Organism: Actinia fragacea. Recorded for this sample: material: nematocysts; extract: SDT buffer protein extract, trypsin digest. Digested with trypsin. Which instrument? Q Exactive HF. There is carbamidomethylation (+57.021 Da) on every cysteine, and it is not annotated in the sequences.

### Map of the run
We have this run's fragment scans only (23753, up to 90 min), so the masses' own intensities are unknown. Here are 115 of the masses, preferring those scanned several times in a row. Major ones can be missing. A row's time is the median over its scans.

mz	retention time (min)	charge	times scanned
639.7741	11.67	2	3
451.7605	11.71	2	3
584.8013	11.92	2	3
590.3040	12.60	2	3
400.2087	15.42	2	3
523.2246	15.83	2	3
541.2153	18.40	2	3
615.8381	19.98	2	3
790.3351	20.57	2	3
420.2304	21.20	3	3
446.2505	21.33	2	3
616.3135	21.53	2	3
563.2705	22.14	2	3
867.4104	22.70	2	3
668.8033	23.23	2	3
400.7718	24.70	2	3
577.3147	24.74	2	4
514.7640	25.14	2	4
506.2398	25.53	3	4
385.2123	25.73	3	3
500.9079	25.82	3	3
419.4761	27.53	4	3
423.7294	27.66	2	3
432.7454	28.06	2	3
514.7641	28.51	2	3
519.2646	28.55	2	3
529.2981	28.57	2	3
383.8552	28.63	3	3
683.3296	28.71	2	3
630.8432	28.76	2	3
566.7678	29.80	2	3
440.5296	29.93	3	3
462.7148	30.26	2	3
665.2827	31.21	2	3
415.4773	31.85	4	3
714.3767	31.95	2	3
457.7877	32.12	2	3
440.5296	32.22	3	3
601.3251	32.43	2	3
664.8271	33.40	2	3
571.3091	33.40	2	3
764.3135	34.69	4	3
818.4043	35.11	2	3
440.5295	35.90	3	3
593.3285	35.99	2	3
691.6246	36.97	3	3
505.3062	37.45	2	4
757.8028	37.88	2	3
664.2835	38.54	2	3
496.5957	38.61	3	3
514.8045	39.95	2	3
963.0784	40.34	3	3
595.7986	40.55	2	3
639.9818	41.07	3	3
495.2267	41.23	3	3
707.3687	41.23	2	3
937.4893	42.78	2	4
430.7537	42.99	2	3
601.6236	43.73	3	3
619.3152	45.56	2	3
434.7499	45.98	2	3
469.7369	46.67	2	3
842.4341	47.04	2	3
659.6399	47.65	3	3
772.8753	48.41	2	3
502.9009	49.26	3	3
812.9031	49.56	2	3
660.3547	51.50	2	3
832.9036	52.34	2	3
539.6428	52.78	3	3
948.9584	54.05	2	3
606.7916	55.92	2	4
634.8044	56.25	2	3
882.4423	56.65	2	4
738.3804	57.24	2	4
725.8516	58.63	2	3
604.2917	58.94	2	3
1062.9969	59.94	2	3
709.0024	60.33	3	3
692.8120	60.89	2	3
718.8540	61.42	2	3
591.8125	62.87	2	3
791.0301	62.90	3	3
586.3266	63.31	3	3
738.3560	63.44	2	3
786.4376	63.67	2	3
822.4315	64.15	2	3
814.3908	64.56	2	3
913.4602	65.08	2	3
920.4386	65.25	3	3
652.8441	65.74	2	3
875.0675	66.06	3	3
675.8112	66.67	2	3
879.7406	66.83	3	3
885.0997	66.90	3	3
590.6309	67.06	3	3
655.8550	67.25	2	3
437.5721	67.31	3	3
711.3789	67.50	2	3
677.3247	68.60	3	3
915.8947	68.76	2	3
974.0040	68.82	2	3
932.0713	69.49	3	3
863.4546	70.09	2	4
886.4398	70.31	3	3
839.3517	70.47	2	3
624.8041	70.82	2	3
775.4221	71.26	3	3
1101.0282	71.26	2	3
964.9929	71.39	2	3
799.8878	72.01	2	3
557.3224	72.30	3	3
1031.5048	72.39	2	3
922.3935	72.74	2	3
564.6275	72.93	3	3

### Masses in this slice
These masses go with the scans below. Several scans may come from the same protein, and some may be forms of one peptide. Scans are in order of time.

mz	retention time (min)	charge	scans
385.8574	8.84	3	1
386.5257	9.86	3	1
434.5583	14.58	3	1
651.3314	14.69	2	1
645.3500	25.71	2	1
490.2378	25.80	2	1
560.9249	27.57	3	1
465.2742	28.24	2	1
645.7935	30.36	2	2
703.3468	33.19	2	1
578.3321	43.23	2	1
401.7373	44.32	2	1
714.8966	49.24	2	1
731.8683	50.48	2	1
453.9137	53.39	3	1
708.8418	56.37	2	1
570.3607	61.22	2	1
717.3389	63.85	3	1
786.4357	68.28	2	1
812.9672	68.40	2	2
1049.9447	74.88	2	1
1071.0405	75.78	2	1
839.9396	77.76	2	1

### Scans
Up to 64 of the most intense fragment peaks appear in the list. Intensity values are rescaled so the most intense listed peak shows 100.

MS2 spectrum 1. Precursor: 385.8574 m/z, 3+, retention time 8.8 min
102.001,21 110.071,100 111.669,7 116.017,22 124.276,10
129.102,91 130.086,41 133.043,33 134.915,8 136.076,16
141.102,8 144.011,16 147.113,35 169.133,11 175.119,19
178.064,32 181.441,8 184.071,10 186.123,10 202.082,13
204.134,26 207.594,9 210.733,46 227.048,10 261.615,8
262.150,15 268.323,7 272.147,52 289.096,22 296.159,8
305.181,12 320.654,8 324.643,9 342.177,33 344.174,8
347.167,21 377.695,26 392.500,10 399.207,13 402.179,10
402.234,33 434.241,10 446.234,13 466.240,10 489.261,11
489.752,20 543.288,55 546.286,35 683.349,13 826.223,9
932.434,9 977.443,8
Matched peaks: 110.07 immonium H, 129.10 y1-H2O, 130.09 y1-NH3, 133.04 a1, 147.11 y1, 186.12 y2-H2O, 204.13 y2, 289.10 b2, 305.18 y3, 342.18 y7++, 377.70 y8++, 402.18 b3, 402.23 y4, 434.24 y9++, 489.26 y5, 489.75 y10-NH3++, 546.29 y6, 683.35 y7
Best hit: CQLAHGSPTGK
Probability correct: 0.99
From: PDZ domain-containing protein GIPC1-like (LOC116293059, A0A6P8HKH9, Actinia tenebrosa)

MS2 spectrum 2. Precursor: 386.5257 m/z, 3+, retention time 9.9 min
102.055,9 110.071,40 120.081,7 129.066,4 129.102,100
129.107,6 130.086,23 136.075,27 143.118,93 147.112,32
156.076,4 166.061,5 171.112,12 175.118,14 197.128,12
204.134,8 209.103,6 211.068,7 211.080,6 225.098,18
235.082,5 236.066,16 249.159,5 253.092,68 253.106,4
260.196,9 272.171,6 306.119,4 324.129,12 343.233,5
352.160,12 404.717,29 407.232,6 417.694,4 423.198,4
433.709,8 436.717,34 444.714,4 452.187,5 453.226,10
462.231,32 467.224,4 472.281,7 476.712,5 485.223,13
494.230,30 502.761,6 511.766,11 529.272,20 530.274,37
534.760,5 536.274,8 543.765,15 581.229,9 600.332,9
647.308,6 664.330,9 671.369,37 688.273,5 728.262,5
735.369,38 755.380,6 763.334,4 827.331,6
Matched peaks: 102.06 immonium E, 110.07 immonium H, 129.10 y1-H2O, 130.09 y1-NH3, 143.12 a2, 147.11 y1, 171.11 b2, 260.20 y2, 324.13 int. DHA, 343.23 y3-CH4SO, 352.16 int. VDH, 404.72 y7-CH4SO++, 407.23 y3, 423.20 b4, 436.72 y7++, 452.19 int. DHAQ, 485.22 y8-H2O++, 494.23 b5, 511.77 y9-CH4SO++, 534.76 y9-H2O++, 536.27 y4, 543.77 y9++, 600.33 y5-CH4SO, 647.31 y5-NH3, 664.33 y5, 671.37 y6-CH4SO, 735.37 y6
Best hit: AVDHAQEM(+15.99)LK
Probability correct: 0.99
From: Tetraspanin (LOC116305692, A0A6P8IWL4, Actinia tenebrosa)

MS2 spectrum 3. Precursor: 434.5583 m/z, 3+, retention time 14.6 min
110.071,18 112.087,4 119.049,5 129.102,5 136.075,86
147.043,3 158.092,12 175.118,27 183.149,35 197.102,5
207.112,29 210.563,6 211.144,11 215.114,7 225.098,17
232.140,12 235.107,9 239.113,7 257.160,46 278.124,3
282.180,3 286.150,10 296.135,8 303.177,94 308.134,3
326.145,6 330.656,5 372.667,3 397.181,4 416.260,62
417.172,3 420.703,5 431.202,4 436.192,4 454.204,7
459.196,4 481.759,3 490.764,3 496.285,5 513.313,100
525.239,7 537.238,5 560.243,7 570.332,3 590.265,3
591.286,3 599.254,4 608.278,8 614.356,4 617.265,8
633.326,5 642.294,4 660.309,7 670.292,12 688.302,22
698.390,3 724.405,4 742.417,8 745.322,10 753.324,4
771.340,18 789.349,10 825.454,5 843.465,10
Matched peaks: 110.07 immonium H, 112.09 immonium R-NH3, 136.08 immonium Y, 158.09 y1-NH3, 175.12 y1, 183.15 int. PI-CO, 197.10 int. SH-CO, 207.11 a2, 211.14 int. PI, 215.11 y2-NH3, 225.10 int. SH, 232.14 y2, 235.11 b2, 239.11 int. HT, 257.16 y5++, 278.12 int. ASH-H2O, 282.18 int. PIA, 286.15 y3-NH3, 296.14 int. ASH, 303.18 y3, 308.13 int. SHT-H2O, 326.15 int. SHT, 397.18 int. ASHT, 416.26 y4, 431.20 a4, 459.20 b4, 481.76 y10-H2O++, 490.76 y10++, 496.29 y5-NH3, 513.31 y5, 560.24 b5, 599.25 b6-H2O, 614.36 y6, 617.27 b6, 660.31 a7, 670.29 b7-H2O, 688.30 b7, 724.41 y8-H2O, 742.42 y8, 771.34 b8-H2O, 789.35 b8, 825.45 y9-H2O, 843.47 y9
Best hit: YASHTGATPIAGR
Probability correct: 0.99
From: Small ribosomal subunit protein uS2 (LOC116294281, A0A6P8HMW0, Actinia tenebrosa)

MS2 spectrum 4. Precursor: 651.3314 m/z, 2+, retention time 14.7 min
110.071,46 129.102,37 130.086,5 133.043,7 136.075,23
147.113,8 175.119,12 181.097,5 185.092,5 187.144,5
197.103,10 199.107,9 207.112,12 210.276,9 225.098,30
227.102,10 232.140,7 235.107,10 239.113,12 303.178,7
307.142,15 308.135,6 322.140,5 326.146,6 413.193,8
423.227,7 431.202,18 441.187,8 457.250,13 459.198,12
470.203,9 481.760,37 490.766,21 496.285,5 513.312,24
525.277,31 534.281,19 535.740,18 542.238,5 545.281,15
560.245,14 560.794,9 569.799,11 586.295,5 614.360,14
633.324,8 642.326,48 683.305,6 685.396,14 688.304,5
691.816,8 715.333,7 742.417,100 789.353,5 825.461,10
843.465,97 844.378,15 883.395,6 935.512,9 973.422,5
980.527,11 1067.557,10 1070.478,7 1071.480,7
The same neutral mass as scan 3, in a different charge state and at about the same time. Recurring here: scan 3's y1, y2, y3, y5, y6, y8, y9 and y10++.
Matched peaks: 110.07 immonium H, 136.08 immonium Y, 175.12 y1, 181.10 int. TP-H2O, 197.10 int. SH-CO, 199.11 int. TP, 207.11 a2, 225.10 int. SH, 232.14 y2, 235.11 b2, 239.11 int. HT, 303.18 y3, 308.14 int. SHT-H2O, 322.14 b3, 326.15 int. SHT, 431.20 a4, 441.19 b4-H2O, 459.20 b4, 481.76 y10-H2O++, 490.77 y10++, 496.29 y5-NH3, 513.31 y5, 525.28 y11-H2O++, 534.28 y11++, 542.24 b5-H2O, 560.25 b5, 560.79 y12-H2O++, 569.80 y12++, 614.36 y6, 642.33 p-H2O++, 685.40 y7, 688.30 b7, 742.42 y8, 789.35 b8, 825.46 y9-H2O, 843.47 y9, 980.53 y10, 1067.56 y11
Best hit: YASHTGATPIAGR
Probability correct: 0.99
From: Small ribosomal subunit protein uS2 (LOC116294281, A0A6P8HMW0, Actinia tenebrosa)

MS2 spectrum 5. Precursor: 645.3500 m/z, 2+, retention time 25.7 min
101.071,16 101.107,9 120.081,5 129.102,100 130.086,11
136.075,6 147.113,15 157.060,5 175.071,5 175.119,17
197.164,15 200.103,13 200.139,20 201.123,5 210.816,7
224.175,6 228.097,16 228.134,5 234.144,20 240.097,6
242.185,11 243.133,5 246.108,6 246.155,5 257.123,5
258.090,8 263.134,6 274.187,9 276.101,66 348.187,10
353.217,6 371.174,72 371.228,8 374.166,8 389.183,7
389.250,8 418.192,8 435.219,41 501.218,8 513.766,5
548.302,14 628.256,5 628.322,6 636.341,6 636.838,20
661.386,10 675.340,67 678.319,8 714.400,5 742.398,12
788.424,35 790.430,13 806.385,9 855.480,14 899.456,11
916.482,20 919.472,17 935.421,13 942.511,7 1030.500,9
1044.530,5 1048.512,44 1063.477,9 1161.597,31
Matched peaks: 101.11 a1, 129.10 y1-H2O, 130.09 y1-NH3, 147.11 y1, 224.18 b2-H2O, 234.14 y2, 242.19 b2, 348.19 y3, 353.22 b3-H2O, 371.23 b3, 418.19 y4-NH3, 435.22 y4, 501.22 int. LEEE, 548.30 y5, 636.34 p-H2O++, 636.84 p-NH3++, 661.39 y6, 714.40 a6, 742.40 b6, 790.43 y7, 855.48 b7, 919.47 y8, 942.51 b8, 1030.50 y9-H2O, 1048.51 y9, 1161.60 y10
Best hit: KLEEELISNSK
Probability correct: 0.99
From: Poly(RC)-binding protein 3-like (LOC116296707, A0A6P8HW35, Actinia tenebrosa)

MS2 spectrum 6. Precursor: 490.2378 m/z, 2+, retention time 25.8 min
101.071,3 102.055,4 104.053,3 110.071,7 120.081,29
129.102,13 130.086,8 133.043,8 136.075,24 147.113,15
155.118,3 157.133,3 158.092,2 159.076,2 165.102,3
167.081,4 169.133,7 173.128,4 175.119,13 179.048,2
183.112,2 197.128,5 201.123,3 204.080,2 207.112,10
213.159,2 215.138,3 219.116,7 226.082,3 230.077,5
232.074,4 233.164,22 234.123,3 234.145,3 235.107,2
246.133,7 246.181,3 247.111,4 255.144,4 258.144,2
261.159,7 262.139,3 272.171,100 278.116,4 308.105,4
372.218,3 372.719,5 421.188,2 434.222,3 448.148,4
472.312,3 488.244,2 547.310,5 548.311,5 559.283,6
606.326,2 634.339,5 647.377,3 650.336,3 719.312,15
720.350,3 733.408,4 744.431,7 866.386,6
Matched peaks: 120.08 immonium F, 133.04 immonium C(cam), 158.09 y1-NH3, 175.12 y1, 204.08 int. CA-CO, 232.07 int. CA, 233.16 a2, 255.14 y2-NH3, 261.16 b2, 272.17 y2, 308.11 int. FC, 421.19 b3, 448.15 int. CATD, 488.24 y4, 559.28 y5, 719.31 y6, 866.39 y7
Best hit: IFCATDPR
Probability correct: 0.99
From: G protein-coupled receptor kinase (LOC116288429, A0A6P8H432, Actinia tenebrosa)

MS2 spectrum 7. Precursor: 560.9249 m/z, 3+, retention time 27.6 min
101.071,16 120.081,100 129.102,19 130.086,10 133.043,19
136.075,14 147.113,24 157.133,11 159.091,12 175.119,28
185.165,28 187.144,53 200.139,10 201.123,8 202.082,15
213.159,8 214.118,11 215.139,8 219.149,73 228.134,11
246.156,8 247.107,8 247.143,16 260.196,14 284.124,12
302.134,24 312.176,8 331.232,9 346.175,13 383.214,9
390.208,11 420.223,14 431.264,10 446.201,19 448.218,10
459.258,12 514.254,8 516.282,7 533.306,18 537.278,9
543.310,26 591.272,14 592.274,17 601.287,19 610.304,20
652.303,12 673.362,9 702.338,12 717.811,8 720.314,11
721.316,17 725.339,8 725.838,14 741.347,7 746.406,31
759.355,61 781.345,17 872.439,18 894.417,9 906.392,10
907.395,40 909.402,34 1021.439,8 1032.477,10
Matched peaks: -
Best hit: not identified

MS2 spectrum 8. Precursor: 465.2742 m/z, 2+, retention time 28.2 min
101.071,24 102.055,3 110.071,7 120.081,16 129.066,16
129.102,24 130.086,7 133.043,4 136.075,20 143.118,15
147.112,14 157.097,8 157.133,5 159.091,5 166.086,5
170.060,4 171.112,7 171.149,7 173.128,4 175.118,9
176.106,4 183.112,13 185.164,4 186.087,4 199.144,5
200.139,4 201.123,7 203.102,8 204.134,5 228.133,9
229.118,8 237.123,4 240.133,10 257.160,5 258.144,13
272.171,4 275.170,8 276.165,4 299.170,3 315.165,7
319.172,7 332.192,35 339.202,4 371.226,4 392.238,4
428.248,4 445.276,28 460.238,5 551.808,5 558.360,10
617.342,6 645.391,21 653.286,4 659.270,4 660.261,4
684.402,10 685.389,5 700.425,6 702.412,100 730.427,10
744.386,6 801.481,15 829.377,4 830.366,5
Matched peaks: 101.07 a2, 129.07 b2, 129.10 y1-H2O, 130.09 y1-NH3, 143.12 int. AV-CO, 147.11 y1, 157.10 int. VG, 171.11 int. AV, 173.13 int. SI-CO, 183.11 int. SI-H2O, 186.09 int. GQ, 200.14 a3, 201.12 int. SI, 228.13 b3, 257.16 y2-H2O, 258.14 y2-NH3, 275.17 y2, 299.17 int. IGQ, 315.17 y3-NH3, 332.19 y3, 371.23 int. GSII, 392.24 y8-H2O++, 428.25 y4-NH3, 445.28 y4, 558.36 y5, 645.39 y6, 684.40 y7-H2O, 685.39 y7-NH3, 702.41 y7, 801.48 y8
Best hit: GAVGSIIGQK
Probability correct: 0.99
From: Poly(RC)-binding protein 3-like (LOC116296707, A0A6P8HW35, Actinia tenebrosa)

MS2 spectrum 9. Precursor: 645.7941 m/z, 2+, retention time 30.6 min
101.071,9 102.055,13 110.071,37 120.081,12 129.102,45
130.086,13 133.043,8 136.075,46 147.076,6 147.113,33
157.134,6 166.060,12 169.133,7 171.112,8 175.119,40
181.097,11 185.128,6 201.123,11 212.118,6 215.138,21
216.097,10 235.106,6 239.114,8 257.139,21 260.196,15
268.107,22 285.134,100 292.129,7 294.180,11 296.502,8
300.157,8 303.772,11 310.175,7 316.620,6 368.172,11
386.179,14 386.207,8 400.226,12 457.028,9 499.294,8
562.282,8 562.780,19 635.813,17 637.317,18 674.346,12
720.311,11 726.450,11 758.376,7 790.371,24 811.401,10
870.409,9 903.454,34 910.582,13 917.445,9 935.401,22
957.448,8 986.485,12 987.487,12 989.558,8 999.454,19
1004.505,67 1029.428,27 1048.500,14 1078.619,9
Matched peaks: -
Best hit: no peptide assigned

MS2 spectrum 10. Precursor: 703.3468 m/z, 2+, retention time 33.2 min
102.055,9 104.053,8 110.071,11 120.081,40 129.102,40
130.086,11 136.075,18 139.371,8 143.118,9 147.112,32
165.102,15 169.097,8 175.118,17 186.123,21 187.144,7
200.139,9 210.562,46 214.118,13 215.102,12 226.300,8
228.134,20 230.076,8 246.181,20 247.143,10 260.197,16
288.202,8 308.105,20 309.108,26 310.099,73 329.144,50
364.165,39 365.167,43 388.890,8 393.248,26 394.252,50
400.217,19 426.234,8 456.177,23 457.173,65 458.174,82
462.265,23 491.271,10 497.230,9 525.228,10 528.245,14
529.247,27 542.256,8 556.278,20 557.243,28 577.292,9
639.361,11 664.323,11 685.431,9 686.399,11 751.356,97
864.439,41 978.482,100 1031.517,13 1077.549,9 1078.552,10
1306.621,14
Matched peaks: 175.12 y1, 215.10 b2, 288.20 y2, 329.14 b3, 462.27 y4, 525.23 b5-NH3, 542.26 b5, 577.29 y5, 664.32 y6, 751.36 y7, 864.44 y8, 978.48 y9, 1077.55 y10, 1078.55 y10 isotope, 1306.62 y12
Best hit: VDNVNISSDSSLR
Probability correct: 0.99
From: Uncharacterized protein LOC116302859 isoform X1 (LOC116302859, A0A6P8IP14, Actinia tenebrosa)

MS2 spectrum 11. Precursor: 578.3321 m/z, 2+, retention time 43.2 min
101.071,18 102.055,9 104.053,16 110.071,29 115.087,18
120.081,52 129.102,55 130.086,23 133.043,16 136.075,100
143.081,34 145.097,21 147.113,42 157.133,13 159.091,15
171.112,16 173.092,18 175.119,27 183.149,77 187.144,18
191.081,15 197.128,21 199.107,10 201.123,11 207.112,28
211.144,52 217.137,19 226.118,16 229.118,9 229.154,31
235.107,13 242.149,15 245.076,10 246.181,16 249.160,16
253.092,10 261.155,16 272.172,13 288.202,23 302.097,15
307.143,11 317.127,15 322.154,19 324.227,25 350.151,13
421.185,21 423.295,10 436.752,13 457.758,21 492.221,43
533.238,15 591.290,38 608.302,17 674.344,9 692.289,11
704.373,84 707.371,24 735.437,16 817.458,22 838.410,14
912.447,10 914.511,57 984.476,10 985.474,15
Matched peaks: 115.09 a2, 129.10 y1-H2O, 130.09 y1-NH3, 133.04 immonium C(cam), 143.08 b2, 147.11 y1, 242.15 b3, 261.16 y2, 324.23 int. PIL, 421.19 y3, 423.30 int. VPIL, 457.76 y8++, 492.22 y4, 591.29 y5, 704.37 y6, 817.46 y7, 914.51 y8
Best hit: AAVPILVACNK
Probability correct: 0.99
From: ADP-ribosylation factor-related protein 1 (LOC116306540, A0A6P8IYB5, Actinia tenebrosa)

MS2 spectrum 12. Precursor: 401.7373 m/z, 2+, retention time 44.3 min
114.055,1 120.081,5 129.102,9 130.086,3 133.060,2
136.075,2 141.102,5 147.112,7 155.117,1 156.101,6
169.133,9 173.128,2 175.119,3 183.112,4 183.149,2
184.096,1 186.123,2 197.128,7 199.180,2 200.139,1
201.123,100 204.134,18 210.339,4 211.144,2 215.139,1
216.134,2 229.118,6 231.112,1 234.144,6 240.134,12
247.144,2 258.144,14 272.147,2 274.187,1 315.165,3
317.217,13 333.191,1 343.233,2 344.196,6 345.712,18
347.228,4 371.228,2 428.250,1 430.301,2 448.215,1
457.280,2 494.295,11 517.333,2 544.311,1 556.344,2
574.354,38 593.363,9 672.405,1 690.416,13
Matched peaks: 129.10 y1-H2O, 130.09 y1-NH3, 147.11 y1, 186.12 y2-H2O, 201.12 a2, 204.13 y2, 229.12 b2, 258.14 a3, 317.22 y3, 371.23 int. IGSI, 430.30 y4, 517.33 y5, 556.34 y6-H2O, 574.35 y6
Best hit: DIGSIIGK
Probability correct: 0.99
From: Poly(RC)-binding protein 3-like (LOC116296707, A0A6P8HW35, Actinia tenebrosa)

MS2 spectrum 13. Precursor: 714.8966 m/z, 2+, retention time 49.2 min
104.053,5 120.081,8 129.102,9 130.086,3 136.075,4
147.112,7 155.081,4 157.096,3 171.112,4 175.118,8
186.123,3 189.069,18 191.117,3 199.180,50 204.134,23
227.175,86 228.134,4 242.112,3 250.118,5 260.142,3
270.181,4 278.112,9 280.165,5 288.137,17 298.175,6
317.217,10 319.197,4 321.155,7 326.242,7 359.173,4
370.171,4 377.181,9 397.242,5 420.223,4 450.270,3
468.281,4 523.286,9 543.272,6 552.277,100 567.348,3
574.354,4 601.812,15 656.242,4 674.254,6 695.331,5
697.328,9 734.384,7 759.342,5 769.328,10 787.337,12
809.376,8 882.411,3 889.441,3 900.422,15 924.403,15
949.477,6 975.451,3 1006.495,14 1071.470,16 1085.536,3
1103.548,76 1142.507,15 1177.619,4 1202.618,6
Matched peaks: 129.10 y1-H2O, 130.09 y1-NH3, 147.11 y1, 155.08 int. PG, 171.11 int. IG, 186.12 y2-H2O, 199.18 a2, 204.13 y2, 227.18 b2, 242.11 int. PGS, 317.22 y3, 326.24 b3, 370.17 int. PGSQ, 543.27 y11-H2O++, 552.28 y11++, 567.35 b6, 574.35 y6, 601.81 y12++, 734.38 y7, 949.48 y9, 1006.50 y10, 1085.54 y11-H2O, 1103.55 y11, 1202.62 y12
Best hit: LIVPGSQCGSIIGK
Probability correct: 0.99
From: Poly(RC)-binding protein 3-like (LOC116296707, A0A6P8HW35, Actinia tenebrosa)

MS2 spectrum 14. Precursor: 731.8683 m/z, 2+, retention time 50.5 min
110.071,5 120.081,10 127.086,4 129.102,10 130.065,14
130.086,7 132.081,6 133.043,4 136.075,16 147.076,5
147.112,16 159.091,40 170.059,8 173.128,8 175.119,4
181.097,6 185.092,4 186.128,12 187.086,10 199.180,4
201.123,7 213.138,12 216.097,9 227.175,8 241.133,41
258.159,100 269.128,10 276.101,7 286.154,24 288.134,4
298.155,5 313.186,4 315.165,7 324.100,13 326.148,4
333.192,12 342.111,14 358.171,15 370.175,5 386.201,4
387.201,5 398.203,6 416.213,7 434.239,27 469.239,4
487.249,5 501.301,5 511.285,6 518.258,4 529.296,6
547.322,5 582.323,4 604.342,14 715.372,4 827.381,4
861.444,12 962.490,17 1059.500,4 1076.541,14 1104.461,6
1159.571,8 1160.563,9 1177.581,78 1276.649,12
Matched peaks: 129.10 y1-H2O, 130.09 y1-NH3, 147.11 y1, 159.09 immonium W, 173.13 int. VT-CO, 201.12 int. VT, 216.10 int. TN, 258.16 a2, 286.15 b2, 288.13 int. TW, 315.17 int. VTN, 333.19 y2, 387.20 b3, 416.21 int. VTNT, 434.24 y3, 547.32 y4, 604.34 y5, 715.37 y6-NH3, 861.44 y7, 962.49 y8, 1059.50 y9-NH3, 1076.54 y9, 1159.57 y10-H2O, 1160.56 y10-NH3, 1177.58 y10, 1276.65 y11
Best hit: WVTNTEQGITWK
Probability correct: 0.99
From: Uncharacterized protein LOC116299739 (LOC116299739, A0A6P8IAS4, Actinia tenebrosa)

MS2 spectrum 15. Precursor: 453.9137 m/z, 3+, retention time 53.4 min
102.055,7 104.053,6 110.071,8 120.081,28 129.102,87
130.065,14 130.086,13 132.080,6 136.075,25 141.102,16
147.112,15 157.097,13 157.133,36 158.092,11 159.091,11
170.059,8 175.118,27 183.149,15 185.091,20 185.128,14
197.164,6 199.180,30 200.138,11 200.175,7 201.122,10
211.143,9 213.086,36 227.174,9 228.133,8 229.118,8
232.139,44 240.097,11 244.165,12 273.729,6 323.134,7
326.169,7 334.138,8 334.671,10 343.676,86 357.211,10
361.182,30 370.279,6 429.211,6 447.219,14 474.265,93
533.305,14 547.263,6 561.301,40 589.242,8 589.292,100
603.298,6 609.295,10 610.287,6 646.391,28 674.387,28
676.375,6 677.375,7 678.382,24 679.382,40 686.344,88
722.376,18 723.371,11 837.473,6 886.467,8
Matched peaks: 102.06 immonium E, 120.08 immonium F, 158.09 y1-NH3, 175.12 y1, 185.09 int. PD-CO, 200.18 a2, 201.12 int. VE-CO, 211.14 b2-NH3, 213.09 int. PD, 229.12 int. VE, 232.14 y2, 326.17 int. LPD, 334.14 int. EFG, 334.67 y6-H2O++, 343.68 y6++, 357.21 b3, 361.18 y3, 447.22 int. EFGL, 474.27 y4, 533.31 a5, 561.30 b5, 589.29 y5, 646.39 a6, 674.39 b6, 686.34 y6, 886.47 b8
Best hit: KVEFGLPDLEGR
Probability correct: 0.99
From: 26S proteasome regulatory subunit 7 (LOC116293885, A0A6P8HXC7, Actinia tenebrosa)

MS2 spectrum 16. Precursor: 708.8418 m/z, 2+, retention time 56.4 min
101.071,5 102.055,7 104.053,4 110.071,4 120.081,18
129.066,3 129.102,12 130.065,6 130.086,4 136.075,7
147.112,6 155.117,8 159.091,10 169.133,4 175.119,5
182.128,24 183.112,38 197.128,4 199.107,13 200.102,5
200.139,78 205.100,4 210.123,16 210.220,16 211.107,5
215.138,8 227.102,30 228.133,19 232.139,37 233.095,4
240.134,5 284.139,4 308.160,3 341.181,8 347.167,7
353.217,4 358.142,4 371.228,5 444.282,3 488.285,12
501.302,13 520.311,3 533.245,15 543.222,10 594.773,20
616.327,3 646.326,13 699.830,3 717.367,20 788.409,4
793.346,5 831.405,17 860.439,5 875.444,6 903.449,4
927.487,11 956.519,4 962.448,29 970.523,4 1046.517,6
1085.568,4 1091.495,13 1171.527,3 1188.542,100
Matched peaks: 101.07 a1, 102.06 immonium E, 104.05 immonium M, 159.09 immonium W, 169.13 int. VP-CO, 175.12 y1, 197.13 int. VP, 199.11 int. PE-CO, 200.14 a2, 210.12 b2-H2O, 211.11 b2-NH3, 227.10 int. PE, 228.13 b2, 232.14 y2, 308.16 b3-NH3, 347.17 y3, 358.14 int. PEM, 533.25 y4, 543.22 int. PEMNA, 594.77 y10++, 646.33 y5, 699.83 p-NH3++, 717.37 y6, 831.41 y7, 962.45 y8, 1091.50 y9, 1188.54 y10
Best hit: QVPEMNAIWDGR isolated at M+1
Probability correct: 0.99
From: Dihydrolipoamide acetyltransferase component of pyruvate dehydrogenase complex (LOC116290734, A0A6P8HFB4, Actinia tenebrosa)

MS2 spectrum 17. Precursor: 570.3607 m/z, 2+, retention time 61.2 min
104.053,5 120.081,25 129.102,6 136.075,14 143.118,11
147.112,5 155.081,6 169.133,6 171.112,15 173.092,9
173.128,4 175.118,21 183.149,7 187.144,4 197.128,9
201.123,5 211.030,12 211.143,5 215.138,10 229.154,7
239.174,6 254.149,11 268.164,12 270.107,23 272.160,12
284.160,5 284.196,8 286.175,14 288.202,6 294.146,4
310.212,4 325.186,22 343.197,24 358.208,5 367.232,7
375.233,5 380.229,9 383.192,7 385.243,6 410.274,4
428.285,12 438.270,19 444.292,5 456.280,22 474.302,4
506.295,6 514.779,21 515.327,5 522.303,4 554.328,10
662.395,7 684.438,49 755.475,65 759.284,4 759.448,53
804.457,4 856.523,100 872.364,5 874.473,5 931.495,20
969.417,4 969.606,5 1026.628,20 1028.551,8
Matched peaks: 143.12 a2, 155.08 int. TA-H2O, 169.13 int. PV-CO, 171.11 b2, 173.09 int. TA, 173.13 int. SI-CO, 175.12 y1, 187.14 int. IT-CO, 197.13 int. PV, 201.12 int. SI, 215.14 int. IT, 254.15 int. GIT-H2O, 272.16 int. GIT, 284.16 int. PVS, 284.20 b3, 286.18 int. ITA, 288.20 y2, 310.21 int. IPV, 343.20 int. GITA, 358.21 y3-NH3, 367.23 b4-H2O, 375.23 y3, 385.24 b4, 428.29 a5, 438.27 b5-H2O, 456.28 b5, 474.30 y4, 554.33 y5-NH3, 684.44 y6, 755.48 y7, 856.52 y8, 969.61 y9, 1026.63 y10
Best hit: LGITAIPVSIR
Probability correct: 0.99
From: Glycine amidinotransferase (LOC116304210, A0A6P8IS16, Actinia tenebrosa)
Likely co-fragmented peptide: LPGDPFAGVIR/2 at m/z 571.32, with 211.14 b2, 268.16 b3, 383.19 b4, 444.29 y4, 515.33 y5, 662.40 y6, 759.45 y7, 874.47 y8, 931.50 y9, 1028.55 y10

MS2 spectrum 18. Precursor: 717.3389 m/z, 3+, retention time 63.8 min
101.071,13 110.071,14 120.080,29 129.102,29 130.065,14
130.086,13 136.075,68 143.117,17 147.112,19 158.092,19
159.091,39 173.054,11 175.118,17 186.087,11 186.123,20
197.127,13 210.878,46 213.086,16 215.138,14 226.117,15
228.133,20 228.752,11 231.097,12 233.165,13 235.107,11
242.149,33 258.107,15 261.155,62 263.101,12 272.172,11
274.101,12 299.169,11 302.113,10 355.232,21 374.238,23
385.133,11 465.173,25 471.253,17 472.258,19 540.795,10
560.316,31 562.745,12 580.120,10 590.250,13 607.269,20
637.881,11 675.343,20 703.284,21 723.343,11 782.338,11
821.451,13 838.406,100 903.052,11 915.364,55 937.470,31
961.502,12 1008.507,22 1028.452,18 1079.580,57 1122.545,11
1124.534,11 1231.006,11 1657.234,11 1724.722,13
Matched peaks: 129.10 y1-H2O, 130.09 y1-NH3, 136.08 immonium Y, 147.11 y1, 158.09 int. NA-CO, 159.09 immonium W, 173.05 b2, 186.09 int. NA, 186.12 int. GK, 213.09 int. DP, 228.13 int. IN, 231.10 int. TE, 261.16 y2, 274.10 b3, 299.17 int. INA, 302.11 int. DW, 374.24 y3, 385.13 b4-H2O, 465.17 int. YDW, 560.32 y4, 562.75 b11-H2O++, 607.27 b12++, 675.34 y5, 703.28 b7, 782.34 b8-H2O, 838.41 y6, 915.36 b9, 937.47 y7, 1008.51 y8, 1028.45 b10, 1122.55 y9
Best hit: GDTEGKDPDINAVYDWINK
Probability correct: 0.99
From: ADP-ribosylation factor-related protein 1 (LOC116306540, A0A6P8IYB5, Actinia tenebrosa)

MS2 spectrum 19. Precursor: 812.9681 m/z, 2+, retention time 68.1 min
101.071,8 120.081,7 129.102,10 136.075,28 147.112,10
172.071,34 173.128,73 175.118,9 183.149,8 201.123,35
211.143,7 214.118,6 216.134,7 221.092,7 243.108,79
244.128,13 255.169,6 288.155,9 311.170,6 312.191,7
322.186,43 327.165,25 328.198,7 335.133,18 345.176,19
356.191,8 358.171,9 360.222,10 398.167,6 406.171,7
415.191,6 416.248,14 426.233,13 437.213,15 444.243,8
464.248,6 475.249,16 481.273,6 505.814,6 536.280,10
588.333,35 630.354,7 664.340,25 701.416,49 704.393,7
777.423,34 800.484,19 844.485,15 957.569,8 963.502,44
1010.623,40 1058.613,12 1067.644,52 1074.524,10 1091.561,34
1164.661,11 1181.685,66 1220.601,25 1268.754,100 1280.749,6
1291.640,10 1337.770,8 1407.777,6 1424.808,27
Matched peaks: 129.10 y1-H2O, 147.11 y1, 172.07 int. NG, 173.13 a2, 183.15 int. PL-CO, 201.12 b2, 211.14 int. PL, 214.12 int. VN, 244.13 int. VSG, 288.16 b3, 327.17 b4-H2O, 345.18 b4, 358.17 int. SGVN, 360.22 y3, 416.25 a5, 426.23 b5-H2O, 444.24 b5, 475.25 y4, 505.81 y9++, 588.33 y5, 701.42 y6, 704.39 y14-NH3++, 800.48 y7, 1010.62 y9, 1067.64 y10, 1164.66 y11-NH3, 1181.69 y11, 1280.75 y12, 1337.77 y13, 1407.78 y14-NH3, 1424.81 y14
Best hit: TVSGVNGPLVILDNVK
Probability correct: 0.99
From: Vacuolar proton pump subunit B (LOC116297210, A0A6P8I146, Actinia tenebrosa)

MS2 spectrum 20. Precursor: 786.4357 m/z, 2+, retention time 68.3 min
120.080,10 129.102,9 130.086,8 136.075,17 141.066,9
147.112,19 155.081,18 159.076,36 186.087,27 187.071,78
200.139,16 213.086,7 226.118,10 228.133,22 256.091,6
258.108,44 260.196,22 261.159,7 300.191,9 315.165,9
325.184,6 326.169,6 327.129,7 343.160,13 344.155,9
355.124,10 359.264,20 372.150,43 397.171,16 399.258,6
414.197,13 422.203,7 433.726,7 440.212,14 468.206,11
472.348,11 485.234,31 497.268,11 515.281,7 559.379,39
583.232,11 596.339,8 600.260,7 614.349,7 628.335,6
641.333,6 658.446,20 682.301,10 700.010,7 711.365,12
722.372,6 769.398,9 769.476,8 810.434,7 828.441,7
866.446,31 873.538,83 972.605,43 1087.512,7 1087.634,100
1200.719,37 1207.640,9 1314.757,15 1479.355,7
Matched peaks: 129.10 y1-H2O, 130.09 y1-NH3, 147.11 y1, 159.08 a2, 186.09 int. AN, 187.07 b2, 200.14 int. NL-CO, 228.13 int. NL, 258.11 b3, 260.20 y2, 300.19 int. VSL, 315.17 int. VSQ, 343.16 int. NLD, 344.16 a4, 355.12 b4-NH3, 359.26 y3, 372.15 b4, 399.26 int. VSLV, 414.20 int. ANLD, 468.21 b5-NH3, 472.35 y4, 485.23 b5, 559.38 y5, 583.23 b6-NH3, 600.26 b6, 658.45 y6, 682.30 b7-NH3, 769.48 y7-NH3, 873.54 y8, 972.61 y9, 1087.63 y10, 1200.72 y11, 1314.76 y12
Best hit: DAANLDVSQVSLVLK
Probability correct: 0.99
From: Dihydrolipoamide acetyltransferase component of pyruvate dehydrogenase complex (LOC116290734, A0A6P8HFB4, Actinia tenebrosa)

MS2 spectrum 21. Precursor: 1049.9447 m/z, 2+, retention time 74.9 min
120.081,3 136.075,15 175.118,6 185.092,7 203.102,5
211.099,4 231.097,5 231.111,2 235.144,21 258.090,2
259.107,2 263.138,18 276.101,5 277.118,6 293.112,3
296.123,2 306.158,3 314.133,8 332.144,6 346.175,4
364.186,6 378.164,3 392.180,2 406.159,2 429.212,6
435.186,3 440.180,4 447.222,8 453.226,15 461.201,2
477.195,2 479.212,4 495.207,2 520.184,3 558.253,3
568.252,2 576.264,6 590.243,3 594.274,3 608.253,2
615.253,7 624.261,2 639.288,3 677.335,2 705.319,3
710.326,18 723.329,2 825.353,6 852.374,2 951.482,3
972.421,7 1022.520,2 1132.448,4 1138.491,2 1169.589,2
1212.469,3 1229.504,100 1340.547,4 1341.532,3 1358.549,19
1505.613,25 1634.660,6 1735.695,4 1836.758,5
Matched peaks: 120.08 immonium F, 136.08 immonium Y, 175.12 y1, 185.09 int. TT-H2O, 203.10 int. TT, 231.10 int. TE, 235.14 a2, 258.09 int. PC, 259.11 int. EF-H2O, 263.14 b2, 277.12 int. EF, 306.16 y2, 314.13 int. TTE-H2O, 332.14 int. TTE, 346.18 b3-H2O, 364.19 b3, 378.16 int. TEF, 406.16 int. EFE, 447.22 b4-H2O, 453.23 y3, 479.21 int. TTEF, 520.18 int. PCFD, 568.25 y4, 576.26 b5-H2O, 594.27 b5, 615.25 y10++, 639.29 y5, 710.33 y6, 723.33 b6-H2O, 825.35 y7, 852.37 b7-H2O, 972.42 y8, 1132.45 y9, 1212.47 y10-NH3, 1229.50 y10, 1340.55 y11-H2O, 1358.55 y11, 1505.61 y12, 1634.66 y13, 1735.70 y14, 1836.76 y15
Best hit: YVTTEFEPCFDAADFMR
Probability correct: 0.99
From: Glycine amidinotransferase (LOC116304210, A0A6P8IS16, Actinia tenebrosa)

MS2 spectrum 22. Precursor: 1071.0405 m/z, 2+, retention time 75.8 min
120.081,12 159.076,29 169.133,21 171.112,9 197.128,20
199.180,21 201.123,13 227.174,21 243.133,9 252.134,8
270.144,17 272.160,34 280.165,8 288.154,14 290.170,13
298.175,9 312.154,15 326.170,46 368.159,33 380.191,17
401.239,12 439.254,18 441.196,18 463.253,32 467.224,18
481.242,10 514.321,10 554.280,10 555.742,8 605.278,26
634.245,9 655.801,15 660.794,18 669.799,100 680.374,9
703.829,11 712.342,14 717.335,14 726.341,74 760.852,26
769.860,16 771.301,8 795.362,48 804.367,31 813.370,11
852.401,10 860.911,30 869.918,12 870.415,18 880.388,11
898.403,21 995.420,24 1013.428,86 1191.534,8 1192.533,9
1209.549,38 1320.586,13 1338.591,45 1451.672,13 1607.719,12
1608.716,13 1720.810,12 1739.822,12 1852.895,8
Matched peaks: 159.08 y2-H2O, 169.13 int. PV-CO, 171.11 int. IG, 197.13 int. PV, 199.18 int. LI-CO, 201.12 int. LS, 227.17 int. LI, 243.13 b2, 270.14 int. LSS-H2O, 272.16 y3-H2O, 288.15 int. LSS, 290.17 y3, 312.15 int. DPV, 326.17 int. PVE, 380.19 b3, 401.24 int. LSSL, 439.25 int. PVEL, 441.20 int. DPVE, 467.22 b4, 555.74 b10++, 605.28 b11++, 660.79 b12-H2O++, 669.80 b12++, 717.34 b7-H2O, 726.34 b13++, 760.85 b14-H2O++, 769.86 b14++, 804.37 b15-H2O++, 813.37 b15++, 860.91 b16-H2O++, 869.92 b16++, 870.42 b16++ isotope, 880.39 b8-H2O, 898.40 b8, 995.42 b9-H2O, 1013.43 b9, 1191.53 b11-H2O, 1192.53 b11-NH3, 1209.55 b11, 1320.59 b12-H2O, 1338.59 b12, 1451.67 b13, 1607.72 b15-H2O, 1608.72 b15-NH3, 1720.81 b16-H2O
Best hit: ELHSPNGYDPVELSSLIIGT
Probability correct: 0.99
From: Uncharacterized protein LOC116292207 (LOC116292207, A0A6P8HHL5, Actinia tenebrosa)

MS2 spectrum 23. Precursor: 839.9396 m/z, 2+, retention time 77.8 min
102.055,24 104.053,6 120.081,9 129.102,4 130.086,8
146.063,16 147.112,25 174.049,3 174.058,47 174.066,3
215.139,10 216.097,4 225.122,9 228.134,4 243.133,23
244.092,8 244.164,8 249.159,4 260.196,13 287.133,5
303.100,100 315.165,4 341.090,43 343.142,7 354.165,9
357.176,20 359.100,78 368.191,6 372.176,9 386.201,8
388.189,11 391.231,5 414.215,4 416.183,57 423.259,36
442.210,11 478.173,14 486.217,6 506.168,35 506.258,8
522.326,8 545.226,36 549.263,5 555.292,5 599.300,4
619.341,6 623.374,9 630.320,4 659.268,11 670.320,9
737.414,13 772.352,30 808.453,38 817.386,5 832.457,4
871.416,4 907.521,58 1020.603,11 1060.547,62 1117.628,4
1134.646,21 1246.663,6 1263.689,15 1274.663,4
Matched peaks: 102.06 immonium E, 104.05 immonium M, 129.10 y1-H2O, 130.09 y1-NH3, 146.06 a1, 147.11 y1, 174.06 b1, 215.14 int. EL-CO, 216.10 int. NT, 225.12 int. EL-H2O, 228.13 int. NI, 243.13 int. EL, 244.09 int. EN, 260.20 y2, 287.13 int. ANT, 303.10 b2, 315.17 int. NTV, 354.17 int. ELE-H2O, 357.18 int. LEN, 372.18 int. ELE, 386.20 int. VANT, 388.19 a3, 416.18 b3, 423.26 y3, 486.22 int. ELEN, 522.33 y4, 545.23 b4, 623.37 y5, 659.27 b5, 737.41 y6, 772.35 b6, 808.45 y7, 871.42 b7, 907.52 y8, 1020.60 y9, 1117.63 y10-NH3, 1134.65 y10, 1246.66 y11-NH3, 1263.69 y11
Best hit: (+42.01)-MELENIVANTVYIK
Probability correct: 0.99
From: G protein-coupled receptor kinase (LOC116288429, A0A6P8H432, Actinia tenebrosa)

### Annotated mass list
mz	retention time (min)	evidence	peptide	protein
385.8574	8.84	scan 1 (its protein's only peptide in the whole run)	CQLAHGSPTGK	PDZ domain-containing protein GIPC1-like (A0A6P8HKH9) (rests on one peptide)
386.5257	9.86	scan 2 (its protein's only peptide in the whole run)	AVDHAQEM(+15.99)LK	Tetraspanin (A0A6P8IWL4) (rests on one peptide)
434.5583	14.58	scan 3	YASHTGATPIAGR	Small ribosomal subunit protein uS2 (A0A6P8HMW0)
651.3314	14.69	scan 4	YASHTGATPIAGR	Small ribosomal subunit protein uS2 (A0A6P8HMW0)
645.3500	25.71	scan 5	KLEEELISNSK	Poly(RC)-binding protein 3-like (A0A6P8HW35)
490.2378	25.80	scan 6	IFCATDPR	G protein-coupled receptor kinase (A0A6P8H432)
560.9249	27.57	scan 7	unknown	-
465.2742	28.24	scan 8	GAVGSIIGQK	Poly(RC)-binding protein 3-like (A0A6P8HW35)
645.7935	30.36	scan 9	unknown	-
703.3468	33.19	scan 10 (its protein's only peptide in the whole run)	VDNVNISSDSSLR	Uncharacterized protein LOC116302859 isoform X1 (A0A6P8IP14) (rests on one peptide)
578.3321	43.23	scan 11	AAVPILVACNK	ADP-ribosylation factor-related protein 1 (A0A6P8IYB5)
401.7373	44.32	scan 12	DIGSIIGK	Poly(RC)-binding protein 3-like (A0A6P8HW35)
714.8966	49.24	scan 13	LIVPGSQCGSIIGK	Poly(RC)-binding protein 3-like (A0A6P8HW35)
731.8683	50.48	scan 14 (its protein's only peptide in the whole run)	WVTNTEQGITWK	Uncharacterized protein LOC116299739 (A0A6P8IAS4) (rests on one peptide)
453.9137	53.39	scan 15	KVEFGLPDLEGR	26S proteasome regulatory subunit 7 (A0A6P8HXC7)
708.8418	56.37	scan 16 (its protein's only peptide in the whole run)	QVPEMNAIWDGR isolated at M+1	Dihydrolipoamide acetyltransferase component of pyruvate dehydrogenase complex (A0A6P8HFB4) (rests on one peptide)
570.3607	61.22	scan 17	LGITAIPVSIR	Glycine amidinotransferase (A0A6P8IS16)
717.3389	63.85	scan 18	GDTEGKDPDINAVYDWINK	ADP-ribosylation factor-related protein 1 (A0A6P8IYB5)
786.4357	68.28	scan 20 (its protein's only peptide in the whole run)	DAANLDVSQVSLVLK	Dihydrolipoamide acetyltransferase component of pyruvate dehydrogenase complex (A0A6P8HFB4) (rests on one peptide)
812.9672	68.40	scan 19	TVSGVNGPLVILDNVK	Vacuolar proton pump subunit B (A0A6P8I146)
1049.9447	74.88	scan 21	YVTTEFEPCFDAADFMR	Glycine amidinotransferase (A0A6P8IS16)
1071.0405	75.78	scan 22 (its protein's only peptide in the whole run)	ELHSPNGYDPVELSSLIIGT	Uncharacterized protein LOC116292207 (A0A6P8HHL5) (rests on one peptide)
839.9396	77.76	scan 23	(+42.01)-MELENIVANTVYIK	G protein-coupled receptor kinase (A0A6P8H432)

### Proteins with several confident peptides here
- Scans 5, 8, 12 and 13: 4 peptides of Poly(RC)-binding protein 3-like (LOC116296707, A0A6P8HW35, Actinia tenebrosa). These scans cover residues 121-128, 175-185, 196-209 and 352-361 of its 436 residues.
- Scans 6 and 23: 2 peptides of G protein-coupled receptor kinase (LOC116288429, A0A6P8H432, Actinia tenebrosa). These scans cover residues 1-14 and 68-75 of its 573 residues.
- Scans 11 and 18: 2 peptides of ADP-ribosylation factor-related protein 1 (LOC116306540, A0A6P8IYB5, Actinia tenebrosa). These scans cover residues 152-162 and 231-249 of its 251 residues.
- Scans 16 and 20: 2 peptides of Dihydrolipoamide acetyltransferase component of pyruvate dehydrogenase complex (LOC116290734, A0A6P8HFB4, Actinia tenebrosa). These scans cover residues 317-328 and 355-369 of its 469 residues.
- Scans 17 and 21: 2 peptides of Glycine amidinotransferase (LOC116304210, A0A6P8IS16, Actinia tenebrosa). These scans cover residues 241-257 and 383-393 of its 419 residues.